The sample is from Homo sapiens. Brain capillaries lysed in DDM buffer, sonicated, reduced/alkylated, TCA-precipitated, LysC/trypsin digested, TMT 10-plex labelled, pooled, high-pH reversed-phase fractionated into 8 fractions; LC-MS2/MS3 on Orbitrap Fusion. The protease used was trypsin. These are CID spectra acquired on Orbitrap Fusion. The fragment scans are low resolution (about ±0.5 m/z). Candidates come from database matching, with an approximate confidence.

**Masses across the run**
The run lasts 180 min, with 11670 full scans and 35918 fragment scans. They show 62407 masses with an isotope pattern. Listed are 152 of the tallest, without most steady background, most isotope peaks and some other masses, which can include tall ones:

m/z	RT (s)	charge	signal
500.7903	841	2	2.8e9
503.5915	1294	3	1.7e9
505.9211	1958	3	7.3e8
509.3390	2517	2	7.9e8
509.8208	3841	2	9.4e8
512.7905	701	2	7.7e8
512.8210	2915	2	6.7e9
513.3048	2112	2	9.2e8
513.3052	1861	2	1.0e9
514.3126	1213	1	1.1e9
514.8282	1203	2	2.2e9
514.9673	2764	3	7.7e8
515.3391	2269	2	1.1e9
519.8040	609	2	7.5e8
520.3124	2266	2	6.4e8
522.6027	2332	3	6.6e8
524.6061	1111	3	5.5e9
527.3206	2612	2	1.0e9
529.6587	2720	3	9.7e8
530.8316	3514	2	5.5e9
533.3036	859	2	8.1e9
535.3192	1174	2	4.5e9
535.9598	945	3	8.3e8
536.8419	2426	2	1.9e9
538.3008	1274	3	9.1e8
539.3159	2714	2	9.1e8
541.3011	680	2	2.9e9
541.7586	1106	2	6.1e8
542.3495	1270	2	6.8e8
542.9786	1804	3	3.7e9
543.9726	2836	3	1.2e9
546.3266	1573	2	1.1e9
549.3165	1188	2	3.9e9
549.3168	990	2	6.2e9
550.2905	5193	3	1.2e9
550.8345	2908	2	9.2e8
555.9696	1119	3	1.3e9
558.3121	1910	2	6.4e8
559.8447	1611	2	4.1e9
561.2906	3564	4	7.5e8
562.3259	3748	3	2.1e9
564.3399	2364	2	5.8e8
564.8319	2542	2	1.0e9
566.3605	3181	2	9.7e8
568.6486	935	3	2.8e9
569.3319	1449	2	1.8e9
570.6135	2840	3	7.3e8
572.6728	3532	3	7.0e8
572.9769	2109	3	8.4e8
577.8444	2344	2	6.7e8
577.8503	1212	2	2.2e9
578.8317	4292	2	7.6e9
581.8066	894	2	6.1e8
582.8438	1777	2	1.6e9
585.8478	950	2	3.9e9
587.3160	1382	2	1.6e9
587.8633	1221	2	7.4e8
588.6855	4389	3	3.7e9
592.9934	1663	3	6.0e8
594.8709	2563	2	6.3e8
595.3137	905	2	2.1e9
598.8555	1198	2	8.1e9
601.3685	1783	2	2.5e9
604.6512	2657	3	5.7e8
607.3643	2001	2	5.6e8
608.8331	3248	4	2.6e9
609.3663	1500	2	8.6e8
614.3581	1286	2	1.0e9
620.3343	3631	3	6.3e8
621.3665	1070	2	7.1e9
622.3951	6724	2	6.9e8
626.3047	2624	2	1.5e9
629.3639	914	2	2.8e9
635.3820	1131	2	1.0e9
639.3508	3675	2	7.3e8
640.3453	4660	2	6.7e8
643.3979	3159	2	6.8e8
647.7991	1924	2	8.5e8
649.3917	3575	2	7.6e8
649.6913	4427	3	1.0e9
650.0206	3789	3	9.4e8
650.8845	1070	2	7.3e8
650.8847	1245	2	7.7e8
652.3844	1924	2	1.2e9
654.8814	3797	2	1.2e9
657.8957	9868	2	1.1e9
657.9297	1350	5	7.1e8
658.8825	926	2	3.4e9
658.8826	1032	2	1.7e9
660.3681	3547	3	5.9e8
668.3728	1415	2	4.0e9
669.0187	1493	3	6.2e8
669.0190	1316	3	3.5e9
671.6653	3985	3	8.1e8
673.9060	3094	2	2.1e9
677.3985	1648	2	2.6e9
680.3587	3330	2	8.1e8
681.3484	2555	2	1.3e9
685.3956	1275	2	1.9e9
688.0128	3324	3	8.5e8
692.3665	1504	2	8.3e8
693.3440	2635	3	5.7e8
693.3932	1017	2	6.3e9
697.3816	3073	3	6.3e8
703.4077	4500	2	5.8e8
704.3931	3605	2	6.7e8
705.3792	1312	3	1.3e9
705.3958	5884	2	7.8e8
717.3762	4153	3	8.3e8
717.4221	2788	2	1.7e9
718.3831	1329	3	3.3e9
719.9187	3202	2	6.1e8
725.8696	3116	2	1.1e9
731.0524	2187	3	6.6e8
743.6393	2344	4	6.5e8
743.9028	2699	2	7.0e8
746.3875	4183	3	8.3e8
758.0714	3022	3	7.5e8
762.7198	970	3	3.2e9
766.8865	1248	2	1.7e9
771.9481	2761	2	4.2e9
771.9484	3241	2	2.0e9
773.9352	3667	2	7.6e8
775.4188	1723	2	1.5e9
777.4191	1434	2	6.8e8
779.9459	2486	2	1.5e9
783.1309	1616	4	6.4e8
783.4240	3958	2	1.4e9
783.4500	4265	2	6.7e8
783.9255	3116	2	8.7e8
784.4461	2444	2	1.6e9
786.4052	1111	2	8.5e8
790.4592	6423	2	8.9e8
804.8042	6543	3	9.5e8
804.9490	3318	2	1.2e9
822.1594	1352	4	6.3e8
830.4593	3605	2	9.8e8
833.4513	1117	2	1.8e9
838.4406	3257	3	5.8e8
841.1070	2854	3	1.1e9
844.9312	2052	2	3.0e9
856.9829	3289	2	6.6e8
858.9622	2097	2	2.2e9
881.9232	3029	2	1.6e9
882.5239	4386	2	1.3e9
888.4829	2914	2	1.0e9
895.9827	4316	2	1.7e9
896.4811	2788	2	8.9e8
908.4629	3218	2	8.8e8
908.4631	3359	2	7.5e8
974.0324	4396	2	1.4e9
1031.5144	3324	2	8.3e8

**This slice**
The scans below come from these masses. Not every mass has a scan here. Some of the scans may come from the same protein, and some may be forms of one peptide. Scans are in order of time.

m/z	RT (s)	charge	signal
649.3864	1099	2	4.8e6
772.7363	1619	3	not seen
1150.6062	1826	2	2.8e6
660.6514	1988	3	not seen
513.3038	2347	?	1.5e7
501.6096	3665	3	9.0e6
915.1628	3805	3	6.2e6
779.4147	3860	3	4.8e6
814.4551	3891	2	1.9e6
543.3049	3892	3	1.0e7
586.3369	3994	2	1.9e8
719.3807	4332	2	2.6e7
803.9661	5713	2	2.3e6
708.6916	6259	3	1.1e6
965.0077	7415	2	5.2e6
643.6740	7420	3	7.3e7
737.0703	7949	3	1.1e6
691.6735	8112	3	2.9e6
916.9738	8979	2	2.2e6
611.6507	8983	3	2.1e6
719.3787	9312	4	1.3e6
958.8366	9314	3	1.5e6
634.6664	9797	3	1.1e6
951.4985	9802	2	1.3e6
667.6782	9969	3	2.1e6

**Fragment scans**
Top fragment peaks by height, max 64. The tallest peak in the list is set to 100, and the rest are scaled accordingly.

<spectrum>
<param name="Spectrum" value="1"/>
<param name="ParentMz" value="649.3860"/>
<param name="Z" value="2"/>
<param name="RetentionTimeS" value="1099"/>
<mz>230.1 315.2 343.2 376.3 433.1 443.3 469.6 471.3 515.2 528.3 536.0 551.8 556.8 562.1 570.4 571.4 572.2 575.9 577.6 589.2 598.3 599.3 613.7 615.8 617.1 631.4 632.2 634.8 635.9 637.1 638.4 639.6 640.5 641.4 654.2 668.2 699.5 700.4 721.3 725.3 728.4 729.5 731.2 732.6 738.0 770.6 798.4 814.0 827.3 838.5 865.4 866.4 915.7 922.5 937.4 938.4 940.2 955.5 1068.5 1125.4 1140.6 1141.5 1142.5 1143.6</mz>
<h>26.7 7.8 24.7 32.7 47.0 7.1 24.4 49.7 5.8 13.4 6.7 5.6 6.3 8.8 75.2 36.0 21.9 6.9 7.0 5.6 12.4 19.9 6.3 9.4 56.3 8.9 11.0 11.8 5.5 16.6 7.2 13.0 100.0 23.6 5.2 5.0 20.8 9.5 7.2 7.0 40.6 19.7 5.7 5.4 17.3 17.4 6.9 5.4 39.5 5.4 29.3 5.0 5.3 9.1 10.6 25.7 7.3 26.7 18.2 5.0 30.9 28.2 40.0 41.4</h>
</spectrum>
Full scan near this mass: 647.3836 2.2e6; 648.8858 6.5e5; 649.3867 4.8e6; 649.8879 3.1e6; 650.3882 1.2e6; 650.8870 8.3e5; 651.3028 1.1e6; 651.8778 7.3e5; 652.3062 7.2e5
Top candidate: (tmt)-LQGAEHGK(tmt)
ID confidence: near certain, 99%
Not ruled out: none close
Matched peaks:
mz,ion
315.2,a_1
343.2,b_1
376.3,y_1
433.1,y_2
443.3,a_2
471.3,b_2
528.3,b_3
570.4,y_3
571.4,y_3 iso1
599.3,b_4
640.5,precursor-H2O++
699.5,y_4
700.4,y_4 iso1
728.4,b_5
729.5,b_5 iso1
770.6,y_5
827.3,y_6
865.4,b_6
866.4,b_6 iso1
922.5,b_7
937.4,y_7-H2O
938.4,y_7-NH3
955.5,y_7

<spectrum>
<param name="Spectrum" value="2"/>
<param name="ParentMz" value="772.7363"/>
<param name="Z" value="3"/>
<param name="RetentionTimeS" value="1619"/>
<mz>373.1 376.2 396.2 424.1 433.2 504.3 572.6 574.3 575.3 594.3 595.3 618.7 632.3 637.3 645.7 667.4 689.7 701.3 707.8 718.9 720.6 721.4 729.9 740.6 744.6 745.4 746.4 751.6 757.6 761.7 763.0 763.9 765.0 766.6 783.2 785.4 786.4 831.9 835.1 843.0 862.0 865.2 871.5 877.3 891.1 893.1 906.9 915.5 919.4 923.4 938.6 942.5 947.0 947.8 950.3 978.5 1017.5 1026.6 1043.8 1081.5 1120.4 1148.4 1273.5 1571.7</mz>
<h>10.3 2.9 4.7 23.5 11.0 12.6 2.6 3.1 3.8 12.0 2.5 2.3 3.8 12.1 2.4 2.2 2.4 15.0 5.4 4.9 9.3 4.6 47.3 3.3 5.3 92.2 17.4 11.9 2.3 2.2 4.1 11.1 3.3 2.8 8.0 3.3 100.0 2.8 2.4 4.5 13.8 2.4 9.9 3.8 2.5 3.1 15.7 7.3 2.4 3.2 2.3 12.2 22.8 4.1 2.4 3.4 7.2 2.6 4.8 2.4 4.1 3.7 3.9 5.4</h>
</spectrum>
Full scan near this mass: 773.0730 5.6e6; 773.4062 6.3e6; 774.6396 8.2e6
Top candidate: (tmt)-GHP(ox)GP(ox)P(ox)GPP(ox)GEQGLP(ox)GAAGK(tmt)
ID confidence: likely, 65%
Not ruled out: none close
Matched peaks:
mz,ion
373.1,y_6++
376.2,y_1
396.2,a_2
424.1,b_2
433.2,y_2
504.3,y_3
575.3,y_4
594.3,b_4
595.3,b_4 iso1
632.3,y_5
637.3,b_11++
701.3,b_12++
720.6,y_13++
729.9,b_13++
745.4,y_6
746.4,y_6 iso1
786.4,b_14++
843.0,b_15++
862.0,y_16++
871.5,b_16++
877.3,b_7
906.9,b_17++
915.5,y_8
942.5,b_18++
947.0,y_18++
1026.6,y_9-NH3
1273.5,b_11
1571.7,b_14

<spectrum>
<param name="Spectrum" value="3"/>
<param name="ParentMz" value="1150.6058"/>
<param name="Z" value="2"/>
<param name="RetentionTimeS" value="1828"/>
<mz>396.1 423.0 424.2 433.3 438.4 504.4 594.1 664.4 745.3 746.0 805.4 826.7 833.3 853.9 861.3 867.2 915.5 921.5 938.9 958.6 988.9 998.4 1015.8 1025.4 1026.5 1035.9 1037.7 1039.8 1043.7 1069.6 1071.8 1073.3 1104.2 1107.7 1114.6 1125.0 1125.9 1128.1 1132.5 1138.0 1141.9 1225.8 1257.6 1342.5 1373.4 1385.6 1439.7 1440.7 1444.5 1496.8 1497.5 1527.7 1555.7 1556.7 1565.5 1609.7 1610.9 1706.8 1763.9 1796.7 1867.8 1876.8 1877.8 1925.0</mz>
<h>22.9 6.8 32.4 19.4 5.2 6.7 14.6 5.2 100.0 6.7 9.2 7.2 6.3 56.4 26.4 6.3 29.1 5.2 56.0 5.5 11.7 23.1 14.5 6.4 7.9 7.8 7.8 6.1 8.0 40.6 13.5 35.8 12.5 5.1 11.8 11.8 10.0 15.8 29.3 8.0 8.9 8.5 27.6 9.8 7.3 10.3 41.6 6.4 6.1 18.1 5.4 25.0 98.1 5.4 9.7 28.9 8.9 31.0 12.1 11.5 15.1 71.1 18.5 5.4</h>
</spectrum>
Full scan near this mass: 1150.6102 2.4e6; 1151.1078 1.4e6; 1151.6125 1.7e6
Top candidate: (tmt)-GHP(ox)GPP(ox)GPP(ox)GEQGLP(ox)GAAGK(tmt)
ID confidence: likely, 75%
Not ruled out: none close
Matched peaks:
mz,ion
396.1,a_2
424.2,b_2
433.3,y_2
504.4,y_3
594.1,b_4
745.3,y_6
805.4,y_15++
833.3,a_7
853.9,y_16++
861.3,b_7
915.5,y_8
938.9,y_18++
998.4,y_19-H2O++
1025.4,y_9-H2O
1026.5,y_9-NH3
1257.6,b_11
1342.5,y_12
1385.6,b_12
1439.7,y_13
1440.7,y_13 iso1
1496.8,y_14
1527.7,a_14
1555.7,b_14
1556.7,b_14 iso1
1609.7,y_15
1706.8,y_16
1763.9,y_17
1796.7,b_17
1867.8,b_18
1876.8,y_18
1877.8,y_18 iso1
1925.0,b_19

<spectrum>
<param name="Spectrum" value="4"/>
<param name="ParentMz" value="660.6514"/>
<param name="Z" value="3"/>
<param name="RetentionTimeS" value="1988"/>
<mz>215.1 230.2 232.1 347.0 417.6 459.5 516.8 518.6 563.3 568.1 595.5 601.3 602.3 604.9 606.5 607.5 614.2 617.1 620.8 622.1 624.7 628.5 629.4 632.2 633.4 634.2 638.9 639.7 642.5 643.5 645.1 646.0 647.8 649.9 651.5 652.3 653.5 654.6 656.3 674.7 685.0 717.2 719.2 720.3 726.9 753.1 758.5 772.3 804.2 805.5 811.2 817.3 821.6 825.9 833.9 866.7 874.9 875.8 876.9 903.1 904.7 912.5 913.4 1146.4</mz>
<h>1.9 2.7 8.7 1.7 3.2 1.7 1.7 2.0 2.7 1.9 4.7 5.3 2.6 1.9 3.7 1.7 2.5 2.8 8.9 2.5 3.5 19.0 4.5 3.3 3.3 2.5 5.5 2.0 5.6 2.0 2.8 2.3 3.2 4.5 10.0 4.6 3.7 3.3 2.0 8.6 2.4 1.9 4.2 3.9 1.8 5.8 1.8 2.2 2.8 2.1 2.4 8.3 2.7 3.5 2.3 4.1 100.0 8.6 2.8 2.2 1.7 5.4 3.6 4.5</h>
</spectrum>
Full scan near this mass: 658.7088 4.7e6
Top candidate: (tmt)-C(cam)QC(cam)RPGFQLQEDGR
ID confidence: near certain, 99%
Not ruled out: none close
Matched peaks:
mz,ion
232.1,y_2
651.5,y_11++
753.1,b_10++
817.3,b_11++ or b_4-NH3
874.9,b_12++
1146.4,y_10

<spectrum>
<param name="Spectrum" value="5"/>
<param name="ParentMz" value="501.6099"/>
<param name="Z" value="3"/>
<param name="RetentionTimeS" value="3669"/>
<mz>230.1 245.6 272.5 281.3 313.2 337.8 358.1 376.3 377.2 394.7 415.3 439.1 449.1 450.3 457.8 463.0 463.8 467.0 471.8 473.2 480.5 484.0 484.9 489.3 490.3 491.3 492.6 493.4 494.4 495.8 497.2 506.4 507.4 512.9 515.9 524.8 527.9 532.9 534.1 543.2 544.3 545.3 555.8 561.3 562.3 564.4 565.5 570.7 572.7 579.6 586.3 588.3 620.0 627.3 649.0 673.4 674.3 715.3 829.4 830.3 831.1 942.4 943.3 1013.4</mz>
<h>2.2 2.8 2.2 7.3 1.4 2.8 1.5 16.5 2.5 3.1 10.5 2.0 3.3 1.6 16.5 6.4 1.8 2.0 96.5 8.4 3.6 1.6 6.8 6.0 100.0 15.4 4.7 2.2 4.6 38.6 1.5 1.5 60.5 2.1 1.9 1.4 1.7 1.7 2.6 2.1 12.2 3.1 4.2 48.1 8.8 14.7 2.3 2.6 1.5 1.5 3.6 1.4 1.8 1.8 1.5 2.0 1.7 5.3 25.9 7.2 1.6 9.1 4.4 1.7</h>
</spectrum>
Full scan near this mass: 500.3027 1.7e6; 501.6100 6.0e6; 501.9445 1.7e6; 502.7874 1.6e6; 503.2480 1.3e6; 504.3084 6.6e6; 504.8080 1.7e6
Top candidate: unassigned

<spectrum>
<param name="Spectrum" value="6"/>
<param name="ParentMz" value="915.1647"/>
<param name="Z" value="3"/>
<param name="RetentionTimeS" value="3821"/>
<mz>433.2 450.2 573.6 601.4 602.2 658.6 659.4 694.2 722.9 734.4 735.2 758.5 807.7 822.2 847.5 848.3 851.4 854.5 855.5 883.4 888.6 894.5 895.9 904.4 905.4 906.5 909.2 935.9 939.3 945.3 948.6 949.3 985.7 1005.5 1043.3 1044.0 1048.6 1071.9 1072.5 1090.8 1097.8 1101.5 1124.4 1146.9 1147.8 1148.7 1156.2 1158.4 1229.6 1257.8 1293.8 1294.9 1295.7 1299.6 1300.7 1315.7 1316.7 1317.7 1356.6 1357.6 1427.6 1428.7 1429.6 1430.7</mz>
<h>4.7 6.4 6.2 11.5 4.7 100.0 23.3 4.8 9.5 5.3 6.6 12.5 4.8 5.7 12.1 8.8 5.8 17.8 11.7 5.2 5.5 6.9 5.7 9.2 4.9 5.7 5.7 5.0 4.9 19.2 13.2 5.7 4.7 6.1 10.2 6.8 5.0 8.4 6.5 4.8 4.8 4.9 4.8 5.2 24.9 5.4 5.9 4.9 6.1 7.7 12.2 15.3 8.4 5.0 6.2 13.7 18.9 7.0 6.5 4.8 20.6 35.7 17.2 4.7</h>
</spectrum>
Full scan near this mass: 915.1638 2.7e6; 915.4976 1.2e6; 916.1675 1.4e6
Top candidate: no confident match

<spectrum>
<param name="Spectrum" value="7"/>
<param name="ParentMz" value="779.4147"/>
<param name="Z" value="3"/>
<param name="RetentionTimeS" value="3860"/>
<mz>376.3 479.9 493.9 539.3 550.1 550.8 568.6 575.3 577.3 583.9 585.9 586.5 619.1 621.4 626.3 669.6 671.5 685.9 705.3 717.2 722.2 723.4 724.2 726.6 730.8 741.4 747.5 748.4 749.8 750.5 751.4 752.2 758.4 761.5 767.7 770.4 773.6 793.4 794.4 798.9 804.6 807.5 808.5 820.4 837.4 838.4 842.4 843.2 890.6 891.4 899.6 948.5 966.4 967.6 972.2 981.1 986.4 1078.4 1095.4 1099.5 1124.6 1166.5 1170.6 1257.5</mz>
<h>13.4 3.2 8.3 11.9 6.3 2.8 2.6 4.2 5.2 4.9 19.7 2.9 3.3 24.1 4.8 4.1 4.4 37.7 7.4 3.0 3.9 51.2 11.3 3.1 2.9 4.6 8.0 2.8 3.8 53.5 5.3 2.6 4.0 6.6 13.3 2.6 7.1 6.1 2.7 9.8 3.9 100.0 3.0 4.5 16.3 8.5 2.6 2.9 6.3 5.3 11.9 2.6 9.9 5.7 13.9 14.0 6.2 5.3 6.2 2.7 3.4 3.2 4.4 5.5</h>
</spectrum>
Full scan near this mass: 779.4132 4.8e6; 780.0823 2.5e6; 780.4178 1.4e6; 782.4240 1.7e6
Top candidate: (tmt)-HLATGNYLAAEENPSYK(tmt)
ID confidence: near certain, 99%
Not ruled out: none close
Matched peaks:
mz,ion
376.3,y_1
493.9,b_7++
539.3,y_2
583.9,y_8++
585.9,b_9++
621.4,b_10++
626.3,y_3
685.9,b_11++
723.4,y_4
724.2,y_4 iso1
750.5,b_12++
807.5,b_13++
820.4,y_5-NH3
837.4,y_5
838.4,y_5 iso1
899.6,b_15++
948.5,y_6-H2O
966.4,y_6
967.6,y_6 iso1
972.2,b_16-H2O++
981.1,b_16++
986.4,b_7
1078.4,y_7-NH3
1095.4,y_7
1099.5,b_8
1166.5,y_8
1170.6,b_9

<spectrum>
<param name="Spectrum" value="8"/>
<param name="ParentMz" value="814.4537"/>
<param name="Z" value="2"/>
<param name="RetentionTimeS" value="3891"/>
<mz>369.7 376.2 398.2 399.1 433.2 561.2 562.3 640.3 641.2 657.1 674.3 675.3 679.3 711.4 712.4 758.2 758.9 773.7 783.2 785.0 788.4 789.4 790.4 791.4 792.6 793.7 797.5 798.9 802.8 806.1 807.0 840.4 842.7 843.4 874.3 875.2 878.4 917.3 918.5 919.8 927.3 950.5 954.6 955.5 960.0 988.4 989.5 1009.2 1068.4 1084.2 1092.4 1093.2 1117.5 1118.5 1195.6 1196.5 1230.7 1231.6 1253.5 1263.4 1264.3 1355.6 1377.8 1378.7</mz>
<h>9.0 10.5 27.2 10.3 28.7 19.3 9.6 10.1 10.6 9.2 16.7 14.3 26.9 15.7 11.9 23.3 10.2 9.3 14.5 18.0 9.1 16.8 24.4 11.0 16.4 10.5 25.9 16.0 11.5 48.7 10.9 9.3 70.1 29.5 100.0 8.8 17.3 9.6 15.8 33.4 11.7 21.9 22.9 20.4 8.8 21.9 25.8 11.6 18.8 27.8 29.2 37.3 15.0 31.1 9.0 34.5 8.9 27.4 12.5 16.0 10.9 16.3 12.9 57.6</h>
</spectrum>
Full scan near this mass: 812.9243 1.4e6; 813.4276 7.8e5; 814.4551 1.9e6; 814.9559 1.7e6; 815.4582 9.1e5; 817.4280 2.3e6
Top candidate: IHFIEAQDLQGK(tmt)
ID confidence: near certain, 99%
Not ruled out: none close
Matched peaks:
mz,ion
376.2,y_1
398.2,b_3
399.1,b_3 iso1
433.2,y_2
561.2,y_3
562.3,y_3 iso1
640.3,b_5
674.3,y_4
711.4,b_6
789.4,y_5
917.3,y_6
954.6,b_8
988.4,y_7
1117.5,y_8
1195.6,b_10
1230.7,y_9
1377.8,y_10

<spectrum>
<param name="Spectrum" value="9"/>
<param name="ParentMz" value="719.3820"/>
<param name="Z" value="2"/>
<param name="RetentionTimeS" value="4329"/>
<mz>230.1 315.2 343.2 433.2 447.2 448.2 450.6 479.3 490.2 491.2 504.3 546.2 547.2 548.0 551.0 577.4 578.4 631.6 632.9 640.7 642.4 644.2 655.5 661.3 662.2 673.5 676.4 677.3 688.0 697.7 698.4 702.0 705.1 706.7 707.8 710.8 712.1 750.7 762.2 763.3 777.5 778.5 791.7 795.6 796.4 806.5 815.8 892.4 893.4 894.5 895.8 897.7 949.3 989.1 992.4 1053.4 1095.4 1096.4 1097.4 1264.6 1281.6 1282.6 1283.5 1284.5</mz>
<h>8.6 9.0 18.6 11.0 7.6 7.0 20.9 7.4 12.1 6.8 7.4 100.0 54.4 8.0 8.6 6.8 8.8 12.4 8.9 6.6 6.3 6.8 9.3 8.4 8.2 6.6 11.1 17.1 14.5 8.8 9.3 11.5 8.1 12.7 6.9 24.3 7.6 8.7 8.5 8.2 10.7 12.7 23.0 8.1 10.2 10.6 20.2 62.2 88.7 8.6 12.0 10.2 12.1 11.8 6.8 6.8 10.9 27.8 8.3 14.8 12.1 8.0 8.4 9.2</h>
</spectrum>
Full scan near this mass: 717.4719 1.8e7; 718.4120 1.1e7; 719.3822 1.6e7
Top candidate: (tmt)-IFSVTN(deam)GGQER
ID confidence: near certain, 99%
Not ruled out: none close
Matched peaks:
mz,ion
315.2,a_1
343.2,b_1
490.2,b_2
546.2,y_5
577.4,b_3
644.2,y_6-NH3
661.3,y_6
676.4,b_4
762.2,y_7
777.5,b_5
892.4,b_6
949.3,b_7
1095.4,y_10

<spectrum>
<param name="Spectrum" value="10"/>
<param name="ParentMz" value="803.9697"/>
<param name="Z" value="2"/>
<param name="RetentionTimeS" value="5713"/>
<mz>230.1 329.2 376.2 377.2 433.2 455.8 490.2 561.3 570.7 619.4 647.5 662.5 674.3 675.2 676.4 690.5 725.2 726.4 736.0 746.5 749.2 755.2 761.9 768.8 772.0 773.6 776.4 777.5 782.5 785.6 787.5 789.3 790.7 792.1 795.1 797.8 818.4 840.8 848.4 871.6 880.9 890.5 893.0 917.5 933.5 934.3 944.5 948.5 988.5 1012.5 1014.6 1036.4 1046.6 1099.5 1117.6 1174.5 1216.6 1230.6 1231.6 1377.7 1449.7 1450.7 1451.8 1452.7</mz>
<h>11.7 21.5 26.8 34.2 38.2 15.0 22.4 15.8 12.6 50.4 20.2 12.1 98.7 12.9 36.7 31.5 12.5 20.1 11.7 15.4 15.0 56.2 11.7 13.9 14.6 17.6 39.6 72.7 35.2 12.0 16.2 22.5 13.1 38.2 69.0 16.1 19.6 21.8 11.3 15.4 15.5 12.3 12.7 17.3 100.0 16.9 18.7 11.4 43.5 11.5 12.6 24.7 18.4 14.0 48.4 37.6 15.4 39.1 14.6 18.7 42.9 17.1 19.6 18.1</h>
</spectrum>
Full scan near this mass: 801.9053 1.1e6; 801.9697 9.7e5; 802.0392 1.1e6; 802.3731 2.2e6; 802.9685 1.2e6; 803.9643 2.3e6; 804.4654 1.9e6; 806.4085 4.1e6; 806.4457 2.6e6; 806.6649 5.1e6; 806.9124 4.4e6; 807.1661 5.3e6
Against scan 8, this peptide measures about 20.97 Da lighter. Shared peaks include scan 8's y_2, y_3, y_4, y_5, y_6, y_7, y_8 and y_9. Shifted by that mass: scan 8's b_3 to 377.2 (b_1 here), b_5 to 619.4 (b_3 here), b_6 to 690.5 (b_4 here), b_8 to 933.5 (b_6 here), b_10 to 1174.5 (b_8 here).
Top candidate: (tmt)-FIEAQDLQGK(tmt)
ID confidence: very likely, 90%
Not ruled out: none close
Matched peaks:
mz,ion
376.2,y_1
377.2,b_1
433.2,y_2
490.2,b_2
561.3,y_3
619.4,b_3
674.3,y_4
675.2,y_4 iso1
690.5,b_4
789.3,y_5
795.1,precursor-H2O++
818.4,b_5
917.5,y_6
933.5,b_6
934.3,b_6 iso1
988.5,y_7
1046.6,b_7
1099.5,y_8-H2O
1117.6,y_8
1174.5,b_8
1230.6,y_9
1231.6,b_9

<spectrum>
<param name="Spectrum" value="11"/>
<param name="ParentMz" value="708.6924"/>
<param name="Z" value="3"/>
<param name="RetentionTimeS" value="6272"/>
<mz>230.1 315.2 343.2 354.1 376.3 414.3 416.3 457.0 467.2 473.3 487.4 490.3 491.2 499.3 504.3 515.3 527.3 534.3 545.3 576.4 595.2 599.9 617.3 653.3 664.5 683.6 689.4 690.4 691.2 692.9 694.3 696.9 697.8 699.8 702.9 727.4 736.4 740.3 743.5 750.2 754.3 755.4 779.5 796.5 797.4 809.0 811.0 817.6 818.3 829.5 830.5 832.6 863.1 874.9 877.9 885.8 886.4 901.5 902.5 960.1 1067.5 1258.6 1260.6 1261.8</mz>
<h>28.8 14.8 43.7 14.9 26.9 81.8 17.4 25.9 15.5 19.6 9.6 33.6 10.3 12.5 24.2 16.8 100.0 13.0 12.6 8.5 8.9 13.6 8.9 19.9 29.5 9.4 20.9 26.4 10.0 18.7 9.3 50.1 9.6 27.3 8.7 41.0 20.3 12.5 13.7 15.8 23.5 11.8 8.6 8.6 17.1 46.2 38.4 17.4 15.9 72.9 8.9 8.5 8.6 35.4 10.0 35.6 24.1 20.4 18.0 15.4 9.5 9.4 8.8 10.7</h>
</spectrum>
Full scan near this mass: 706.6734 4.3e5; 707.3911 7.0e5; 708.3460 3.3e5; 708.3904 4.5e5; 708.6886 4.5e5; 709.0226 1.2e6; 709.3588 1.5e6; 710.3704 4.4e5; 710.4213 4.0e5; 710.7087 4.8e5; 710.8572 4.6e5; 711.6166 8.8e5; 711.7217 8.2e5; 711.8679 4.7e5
Top candidate: HPVSLEQYLMEGSYNK(tmt)
ID confidence: near certain, 98%
Not ruled out: none close
Matched peaks:
mz,ion
376.3,y_1
473.3,y_2-NH3
490.3,y_2
491.2,y_2 iso1
534.3,b_5 or b_9++
599.9,b_10++
653.3,y_3
664.5,b_11++
692.9,b_12++
702.9,precursor-H2O+++
727.4,b_13-H2O++
736.4,b_13++
740.3,y_4
779.5,y_5-H2O
797.4,y_5
809.0,b_14-H2O++
818.3,b_14++
874.9,b_15++
1067.5,b_9

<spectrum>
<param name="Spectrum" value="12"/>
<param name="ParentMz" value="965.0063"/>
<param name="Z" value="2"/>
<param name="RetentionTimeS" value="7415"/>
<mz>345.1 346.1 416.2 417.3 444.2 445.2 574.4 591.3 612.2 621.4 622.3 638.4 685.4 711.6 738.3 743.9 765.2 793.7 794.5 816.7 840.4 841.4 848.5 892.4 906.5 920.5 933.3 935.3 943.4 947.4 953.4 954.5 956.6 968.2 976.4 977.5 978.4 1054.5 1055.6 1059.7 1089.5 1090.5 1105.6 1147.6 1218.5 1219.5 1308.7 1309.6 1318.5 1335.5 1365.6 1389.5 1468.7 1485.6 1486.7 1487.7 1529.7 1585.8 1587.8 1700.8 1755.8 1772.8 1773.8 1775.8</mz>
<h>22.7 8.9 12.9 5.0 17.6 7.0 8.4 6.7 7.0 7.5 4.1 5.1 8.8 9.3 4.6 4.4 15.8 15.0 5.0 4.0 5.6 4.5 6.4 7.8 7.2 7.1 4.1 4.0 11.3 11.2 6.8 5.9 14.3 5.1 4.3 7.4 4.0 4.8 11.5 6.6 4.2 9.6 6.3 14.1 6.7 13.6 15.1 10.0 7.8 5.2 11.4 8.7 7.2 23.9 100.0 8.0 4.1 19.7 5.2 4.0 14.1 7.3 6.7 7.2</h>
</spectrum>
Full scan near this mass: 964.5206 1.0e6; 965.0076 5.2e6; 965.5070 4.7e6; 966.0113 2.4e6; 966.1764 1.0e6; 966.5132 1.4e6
Top candidate: (tmt)-DVPAVEITHTFWER
ID confidence: near certain, 99%
Not ruled out: none close
Matched peaks:
mz,ion
345.1,b_1
416.2,a_2
444.2,b_2
445.2,b_2 iso1
612.2,b_4
711.6,b_5 or b_11-H2O++
738.3,y_5
840.4,b_6
953.4,b_7
976.4,y_7
1054.5,b_8
1089.5,y_8
1218.5,y_9
1468.7,y_12-NH3
1485.6,y_12

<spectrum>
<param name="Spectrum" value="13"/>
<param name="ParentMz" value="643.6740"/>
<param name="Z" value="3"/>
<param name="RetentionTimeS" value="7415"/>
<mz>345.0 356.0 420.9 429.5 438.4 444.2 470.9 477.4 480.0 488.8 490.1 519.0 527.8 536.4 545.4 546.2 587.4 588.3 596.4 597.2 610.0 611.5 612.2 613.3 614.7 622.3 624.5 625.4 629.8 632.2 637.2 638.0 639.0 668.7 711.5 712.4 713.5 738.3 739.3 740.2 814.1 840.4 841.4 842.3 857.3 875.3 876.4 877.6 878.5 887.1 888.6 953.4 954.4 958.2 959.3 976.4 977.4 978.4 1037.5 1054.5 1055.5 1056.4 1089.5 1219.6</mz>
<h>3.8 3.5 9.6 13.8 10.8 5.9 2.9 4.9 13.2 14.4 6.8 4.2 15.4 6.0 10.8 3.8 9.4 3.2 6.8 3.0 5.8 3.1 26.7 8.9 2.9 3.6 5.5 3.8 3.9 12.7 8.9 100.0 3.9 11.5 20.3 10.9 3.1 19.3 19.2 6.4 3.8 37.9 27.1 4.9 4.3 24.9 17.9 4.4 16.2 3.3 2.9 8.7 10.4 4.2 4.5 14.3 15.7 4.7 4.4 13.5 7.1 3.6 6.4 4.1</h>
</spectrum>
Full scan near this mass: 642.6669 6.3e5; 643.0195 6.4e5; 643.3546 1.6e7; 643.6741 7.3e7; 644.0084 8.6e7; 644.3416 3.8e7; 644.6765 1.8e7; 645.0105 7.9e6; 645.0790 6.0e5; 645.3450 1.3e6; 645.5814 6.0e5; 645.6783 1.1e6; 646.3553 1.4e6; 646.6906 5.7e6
Same neutral mass as scan 12, in a different charge state and at about the same time. The peaks in common include scan 12's b_2, b_4, b_6, b_7, b_8, y_5, y_7 and y_8.
Top candidate: (tmt)-DVPAVEITHTFWER
ID confidence: near certain, 99%
Not ruled out: none close
Matched peaks:
mz,ion
345.0,b_1
420.9,b_6++
438.4,y_6++
444.2,b_2
488.8,y_7++
490.1,y_3
527.8,b_8++
545.4,y_8++
587.4,b_9-H2O++
596.4,b_9++
612.2,b_4
613.3,b_4 iso1
637.2,y_4
711.5,b_11-H2O++ or b_5
738.3,y_5
840.4,b_6
857.3,y_6-H2O
875.3,y_6
876.4,y_6 iso1
953.4,b_7
976.4,y_7
1054.5,b_8
1055.5,b_8 iso1
1089.5,y_8

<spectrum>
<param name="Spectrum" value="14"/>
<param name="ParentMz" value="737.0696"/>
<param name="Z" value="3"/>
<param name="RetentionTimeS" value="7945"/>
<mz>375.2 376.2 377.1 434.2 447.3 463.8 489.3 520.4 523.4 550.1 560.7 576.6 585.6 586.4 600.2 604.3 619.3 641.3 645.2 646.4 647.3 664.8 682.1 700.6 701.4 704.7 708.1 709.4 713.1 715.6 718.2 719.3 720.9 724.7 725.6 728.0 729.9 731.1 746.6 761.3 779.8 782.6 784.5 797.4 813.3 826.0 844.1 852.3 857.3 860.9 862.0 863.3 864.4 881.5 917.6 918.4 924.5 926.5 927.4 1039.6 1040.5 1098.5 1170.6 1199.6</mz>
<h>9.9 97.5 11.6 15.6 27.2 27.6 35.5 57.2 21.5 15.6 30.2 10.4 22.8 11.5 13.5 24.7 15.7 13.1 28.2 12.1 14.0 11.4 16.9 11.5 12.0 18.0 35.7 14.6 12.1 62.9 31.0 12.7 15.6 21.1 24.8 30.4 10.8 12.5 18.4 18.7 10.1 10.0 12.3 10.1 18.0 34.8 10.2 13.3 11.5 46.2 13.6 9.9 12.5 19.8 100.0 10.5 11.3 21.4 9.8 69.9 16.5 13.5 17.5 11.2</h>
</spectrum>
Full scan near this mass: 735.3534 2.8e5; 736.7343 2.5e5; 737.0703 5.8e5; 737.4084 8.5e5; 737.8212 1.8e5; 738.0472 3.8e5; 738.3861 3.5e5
Top candidate: (tmt)-VQQVELIC(cam)EYNDLK(tmt)
ID confidence: near certain, 99%
Not ruled out: none close
Matched peaks:
mz,ion
376.2,y_1
377.1,y_1 iso1
489.3,y_2
520.4,b_7++
604.3,y_3
664.8,b_9++
701.4,y_4-NH3
718.2,y_4
719.3,y_4 iso1
731.1,precursor-H2O+++
746.6,b_10++
813.3,b_5 or y_11++
860.9,b_12++
864.4,y_5-NH3
881.5,y_5
917.6,b_13++
926.5,b_6
927.4,b_6 iso1
1039.6,b_7
1040.5,b_7 iso1
1170.6,y_7
1199.6,b_8

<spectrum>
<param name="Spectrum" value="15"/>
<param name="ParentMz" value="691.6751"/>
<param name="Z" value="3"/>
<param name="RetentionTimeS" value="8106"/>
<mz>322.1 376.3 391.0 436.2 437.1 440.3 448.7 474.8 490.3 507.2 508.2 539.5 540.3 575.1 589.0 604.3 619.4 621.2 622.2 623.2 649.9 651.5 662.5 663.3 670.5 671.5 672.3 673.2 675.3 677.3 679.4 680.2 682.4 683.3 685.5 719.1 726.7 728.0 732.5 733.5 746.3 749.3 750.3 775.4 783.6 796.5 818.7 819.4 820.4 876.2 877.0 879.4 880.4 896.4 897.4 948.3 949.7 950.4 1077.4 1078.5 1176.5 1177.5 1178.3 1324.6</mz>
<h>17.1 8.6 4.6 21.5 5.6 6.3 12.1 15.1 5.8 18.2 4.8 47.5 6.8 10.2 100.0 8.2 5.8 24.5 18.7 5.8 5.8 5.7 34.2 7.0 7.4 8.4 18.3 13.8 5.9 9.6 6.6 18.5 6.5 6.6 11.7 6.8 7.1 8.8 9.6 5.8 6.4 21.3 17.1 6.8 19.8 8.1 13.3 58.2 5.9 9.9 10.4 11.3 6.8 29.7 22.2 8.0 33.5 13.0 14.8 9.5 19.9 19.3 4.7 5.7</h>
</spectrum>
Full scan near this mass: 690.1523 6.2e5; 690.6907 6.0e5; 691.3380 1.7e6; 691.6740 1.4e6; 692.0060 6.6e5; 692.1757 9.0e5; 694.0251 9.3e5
Top candidate: (tmt)-STLSISMEEEDDMK(tmt)
ID confidence: very likely, 95%
Not ruled out: none close
Matched peaks:
mz,ion
376.3,y_1
490.3,y_2-NH3
507.2,y_2
508.2,y_2 iso1
539.5,b_8++
604.3,b_9++ or y_3-H2O
619.4,y_8-H2O++
672.3,y_9++
726.7,b_11++
819.4,y_12-H2O++
879.4,y_13++
949.7,b_7
1324.6,y_9-H2O

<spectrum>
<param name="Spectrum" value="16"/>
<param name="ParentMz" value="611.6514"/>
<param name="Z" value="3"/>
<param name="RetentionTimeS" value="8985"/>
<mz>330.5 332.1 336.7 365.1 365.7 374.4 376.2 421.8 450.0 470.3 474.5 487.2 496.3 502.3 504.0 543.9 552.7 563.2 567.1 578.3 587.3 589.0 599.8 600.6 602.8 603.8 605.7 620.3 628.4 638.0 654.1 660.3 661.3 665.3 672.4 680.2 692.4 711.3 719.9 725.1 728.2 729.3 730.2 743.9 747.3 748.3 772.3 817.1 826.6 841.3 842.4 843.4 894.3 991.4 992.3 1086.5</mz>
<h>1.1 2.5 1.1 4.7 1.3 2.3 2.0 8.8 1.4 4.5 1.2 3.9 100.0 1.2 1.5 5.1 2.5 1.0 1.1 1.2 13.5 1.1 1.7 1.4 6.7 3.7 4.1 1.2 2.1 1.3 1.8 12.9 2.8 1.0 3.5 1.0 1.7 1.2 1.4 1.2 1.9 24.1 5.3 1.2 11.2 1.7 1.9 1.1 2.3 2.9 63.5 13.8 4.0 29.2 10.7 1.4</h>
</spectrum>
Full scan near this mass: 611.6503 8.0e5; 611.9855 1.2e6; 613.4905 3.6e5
Top candidate: (tmt)-EAELGLPFSPLC(cam)DR
ID confidence: near certain, 99%
Not ruled out: none close
Matched peaks:
mz,ion
374.4,y_6++
421.8,b_6++
470.3,b_7++
487.2,y_8-H2O++
496.3,y_8++
552.7,y_9++
587.3,b_9++
605.7,precursor-H2O+++
660.3,y_5
661.3,y_5 iso1
672.4,b_4
729.3,b_5 or y_6-H2O
747.3,y_6
748.3,y_6 iso1
842.4,b_6
843.4,b_6 iso1
894.3,y_7
991.4,y_8
992.3,y_8 iso1

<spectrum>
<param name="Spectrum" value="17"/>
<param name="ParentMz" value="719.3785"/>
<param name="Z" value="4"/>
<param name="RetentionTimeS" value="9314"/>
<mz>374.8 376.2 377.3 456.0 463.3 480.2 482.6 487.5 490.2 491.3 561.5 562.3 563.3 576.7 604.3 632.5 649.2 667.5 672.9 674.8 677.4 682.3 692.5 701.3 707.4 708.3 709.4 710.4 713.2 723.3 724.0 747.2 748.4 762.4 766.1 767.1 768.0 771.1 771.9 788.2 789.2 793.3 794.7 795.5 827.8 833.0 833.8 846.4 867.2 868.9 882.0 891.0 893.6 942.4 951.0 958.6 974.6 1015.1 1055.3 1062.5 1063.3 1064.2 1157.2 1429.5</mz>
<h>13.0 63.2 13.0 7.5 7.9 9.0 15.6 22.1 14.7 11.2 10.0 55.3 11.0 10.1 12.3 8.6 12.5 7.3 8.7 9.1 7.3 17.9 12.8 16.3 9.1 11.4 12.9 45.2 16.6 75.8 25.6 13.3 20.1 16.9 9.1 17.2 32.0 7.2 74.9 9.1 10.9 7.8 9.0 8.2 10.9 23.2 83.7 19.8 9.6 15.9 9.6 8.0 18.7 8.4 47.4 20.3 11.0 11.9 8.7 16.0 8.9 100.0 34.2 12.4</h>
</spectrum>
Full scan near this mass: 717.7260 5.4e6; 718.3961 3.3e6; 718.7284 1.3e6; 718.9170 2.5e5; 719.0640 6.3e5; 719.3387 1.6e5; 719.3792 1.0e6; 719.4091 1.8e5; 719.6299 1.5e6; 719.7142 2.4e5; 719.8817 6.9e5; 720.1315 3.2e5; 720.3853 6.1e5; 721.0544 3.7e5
Top candidate: (tmt)-GDVMDVIEK(tmt)PENDPEWWK(tmt)
ID confidence: near certain, 99%
Not ruled out: none close
Matched peaks:
mz,ion
376.2,y_1
377.3,y_1 iso1
562.3,y_2
563.3,y_2 iso1
604.3,a_4
677.4,y_12+++
710.4,y_13+++
723.3,b_9++
747.2,b_5
748.4,y_3
771.9,b_10++
846.4,b_6
893.6,b_12++
951.0,b_13++
958.6,y_11++
974.6,y_5
1015.1,y_12++
1064.2,b_15++
1157.2,b_16++
1429.5,y_9

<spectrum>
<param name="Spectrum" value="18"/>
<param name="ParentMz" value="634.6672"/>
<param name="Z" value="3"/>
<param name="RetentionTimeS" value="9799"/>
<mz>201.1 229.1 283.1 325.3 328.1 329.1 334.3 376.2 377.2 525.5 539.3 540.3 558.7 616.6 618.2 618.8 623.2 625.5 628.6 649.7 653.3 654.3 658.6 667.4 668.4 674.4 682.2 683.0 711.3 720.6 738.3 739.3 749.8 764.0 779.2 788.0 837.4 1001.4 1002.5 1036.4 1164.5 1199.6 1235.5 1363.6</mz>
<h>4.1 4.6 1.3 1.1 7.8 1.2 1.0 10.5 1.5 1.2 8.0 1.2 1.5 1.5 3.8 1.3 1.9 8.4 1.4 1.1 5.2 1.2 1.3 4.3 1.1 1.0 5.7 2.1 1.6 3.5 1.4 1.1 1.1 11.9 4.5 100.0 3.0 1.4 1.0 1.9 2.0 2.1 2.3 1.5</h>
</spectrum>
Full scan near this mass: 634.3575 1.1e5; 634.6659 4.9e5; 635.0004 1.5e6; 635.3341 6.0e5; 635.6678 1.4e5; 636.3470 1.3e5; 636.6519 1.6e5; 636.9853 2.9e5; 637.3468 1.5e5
Top candidate: DLVPDLSNFYAQYK(tmt)
ID confidence: near certain, 99%
Not ruled out: none close
Matched peaks:
mz,ion
201.1,a_2
229.1,b_2
328.1,b_3
376.2,y_1
377.2,y_1 iso1
539.3,y_2
618.2,b_11++
625.5,y_8++
653.3,b_6
654.3,b_6 iso1
667.4,y_3
668.4,y_3 iso1
764.0,b_13++
788.0,y_11++
1164.5,b_10
1235.5,b_11
1363.6,b_12

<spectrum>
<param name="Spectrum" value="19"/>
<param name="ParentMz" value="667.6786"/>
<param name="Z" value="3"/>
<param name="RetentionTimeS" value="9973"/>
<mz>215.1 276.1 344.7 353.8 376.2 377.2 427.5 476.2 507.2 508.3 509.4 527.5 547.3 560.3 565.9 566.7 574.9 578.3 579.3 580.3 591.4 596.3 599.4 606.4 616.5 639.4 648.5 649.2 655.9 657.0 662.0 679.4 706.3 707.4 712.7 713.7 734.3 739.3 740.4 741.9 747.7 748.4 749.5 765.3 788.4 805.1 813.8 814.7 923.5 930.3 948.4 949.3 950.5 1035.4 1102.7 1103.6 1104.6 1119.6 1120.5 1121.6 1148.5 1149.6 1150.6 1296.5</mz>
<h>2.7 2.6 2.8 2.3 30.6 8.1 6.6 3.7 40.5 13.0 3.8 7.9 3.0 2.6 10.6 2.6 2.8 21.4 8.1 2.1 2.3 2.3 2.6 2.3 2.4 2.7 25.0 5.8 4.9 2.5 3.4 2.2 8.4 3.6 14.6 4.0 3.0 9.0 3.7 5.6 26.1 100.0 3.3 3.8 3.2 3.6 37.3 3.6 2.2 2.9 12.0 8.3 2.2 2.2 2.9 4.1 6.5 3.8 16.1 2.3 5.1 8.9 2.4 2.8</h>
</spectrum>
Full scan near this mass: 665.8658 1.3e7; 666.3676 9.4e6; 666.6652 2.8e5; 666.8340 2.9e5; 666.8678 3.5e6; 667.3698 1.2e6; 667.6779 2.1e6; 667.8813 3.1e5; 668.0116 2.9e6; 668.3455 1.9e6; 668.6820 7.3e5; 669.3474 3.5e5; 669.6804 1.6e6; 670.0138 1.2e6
Top candidate: no confident match

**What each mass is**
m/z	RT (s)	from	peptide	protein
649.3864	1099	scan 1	(tmt)-LQGAEHGK(tmt)	DYNC1LI2
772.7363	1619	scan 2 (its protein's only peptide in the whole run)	(tmt)-GHP(ox)GP(ox)P(ox)GPP(ox)GEQGLP(ox)GAAGK(tmt) (uncertain)	COL11A1, if the peptide is right (rests on one peptide)
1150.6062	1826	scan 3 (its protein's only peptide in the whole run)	(tmt)-GHP(ox)GPP(ox)GPP(ox)GEQGLP(ox)GAAGK(tmt) (uncertain)	COL11A1, if the peptide is right (rests on one peptide)
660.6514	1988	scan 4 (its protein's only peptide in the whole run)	(tmt)-C(cam)QC(cam)RPGFQLQEDGR	MEGF6 (rests on one peptide)
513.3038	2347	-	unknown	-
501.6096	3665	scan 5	unknown	-
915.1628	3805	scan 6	unknown	-
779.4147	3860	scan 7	(tmt)-HLATGNYLAAEENPSYK(tmt)	ITPR3
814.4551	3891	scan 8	IHFIEAQDLQGK(tmt)	ESYT2
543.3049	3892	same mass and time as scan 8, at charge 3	IHFIEAQDLQGK(tmt)	ESYT2
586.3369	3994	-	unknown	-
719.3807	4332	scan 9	(tmt)-IFSVTN(deam)GGQER	MAOA
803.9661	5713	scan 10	(tmt)-FIEAQDLQGK(tmt)	ESYT2
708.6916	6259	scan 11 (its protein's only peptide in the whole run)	HPVSLEQYLMEGSYNK(tmt)	PSMD8 (rests on one peptide)
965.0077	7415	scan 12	(tmt)-DVPAVEITHTFWER	MAOA
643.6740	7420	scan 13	(tmt)-DVPAVEITHTFWER	MAOA
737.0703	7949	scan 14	(tmt)-VQQVELIC(cam)EYNDLK(tmt)	UBR7
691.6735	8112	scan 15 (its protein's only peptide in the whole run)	(tmt)-STLSISMEEEDDMK(tmt)	MPP4 (rests on one peptide)
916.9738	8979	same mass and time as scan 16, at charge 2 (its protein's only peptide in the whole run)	(tmt)-EAELGLPFSPLC(cam)DR	PDE1B (or a close relative) (rests on one peptide)
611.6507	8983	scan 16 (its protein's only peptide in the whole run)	(tmt)-EAELGLPFSPLC(cam)DR	PDE1B (or a close relative) (rests on one peptide)
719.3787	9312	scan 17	(tmt)-GDVMDVIEK(tmt)PENDPEWWK(tmt)	NCK1
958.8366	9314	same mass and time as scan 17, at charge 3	(tmt)-GDVMDVIEK(tmt)PENDPEWWK(tmt)	NCK1
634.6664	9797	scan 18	DLVPDLSNFYAQYK(tmt)	SDHB
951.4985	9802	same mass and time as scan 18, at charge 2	DLVPDLSNFYAQYK(tmt)	SDHB
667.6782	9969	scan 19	unknown	-

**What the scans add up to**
- Scans 8 and 10: 2 peptides of Extended synaptotagmin-2 (ESYT2, A0FGR8). These scans cover residues 389-400 of its 921 residues.
- Scans 9, 12 and 13: 2 peptides of Amine oxidase [flavin-containing] A (MAOA, P21397). These scans cover residues 207-217 and 480-493 of its 527 residues.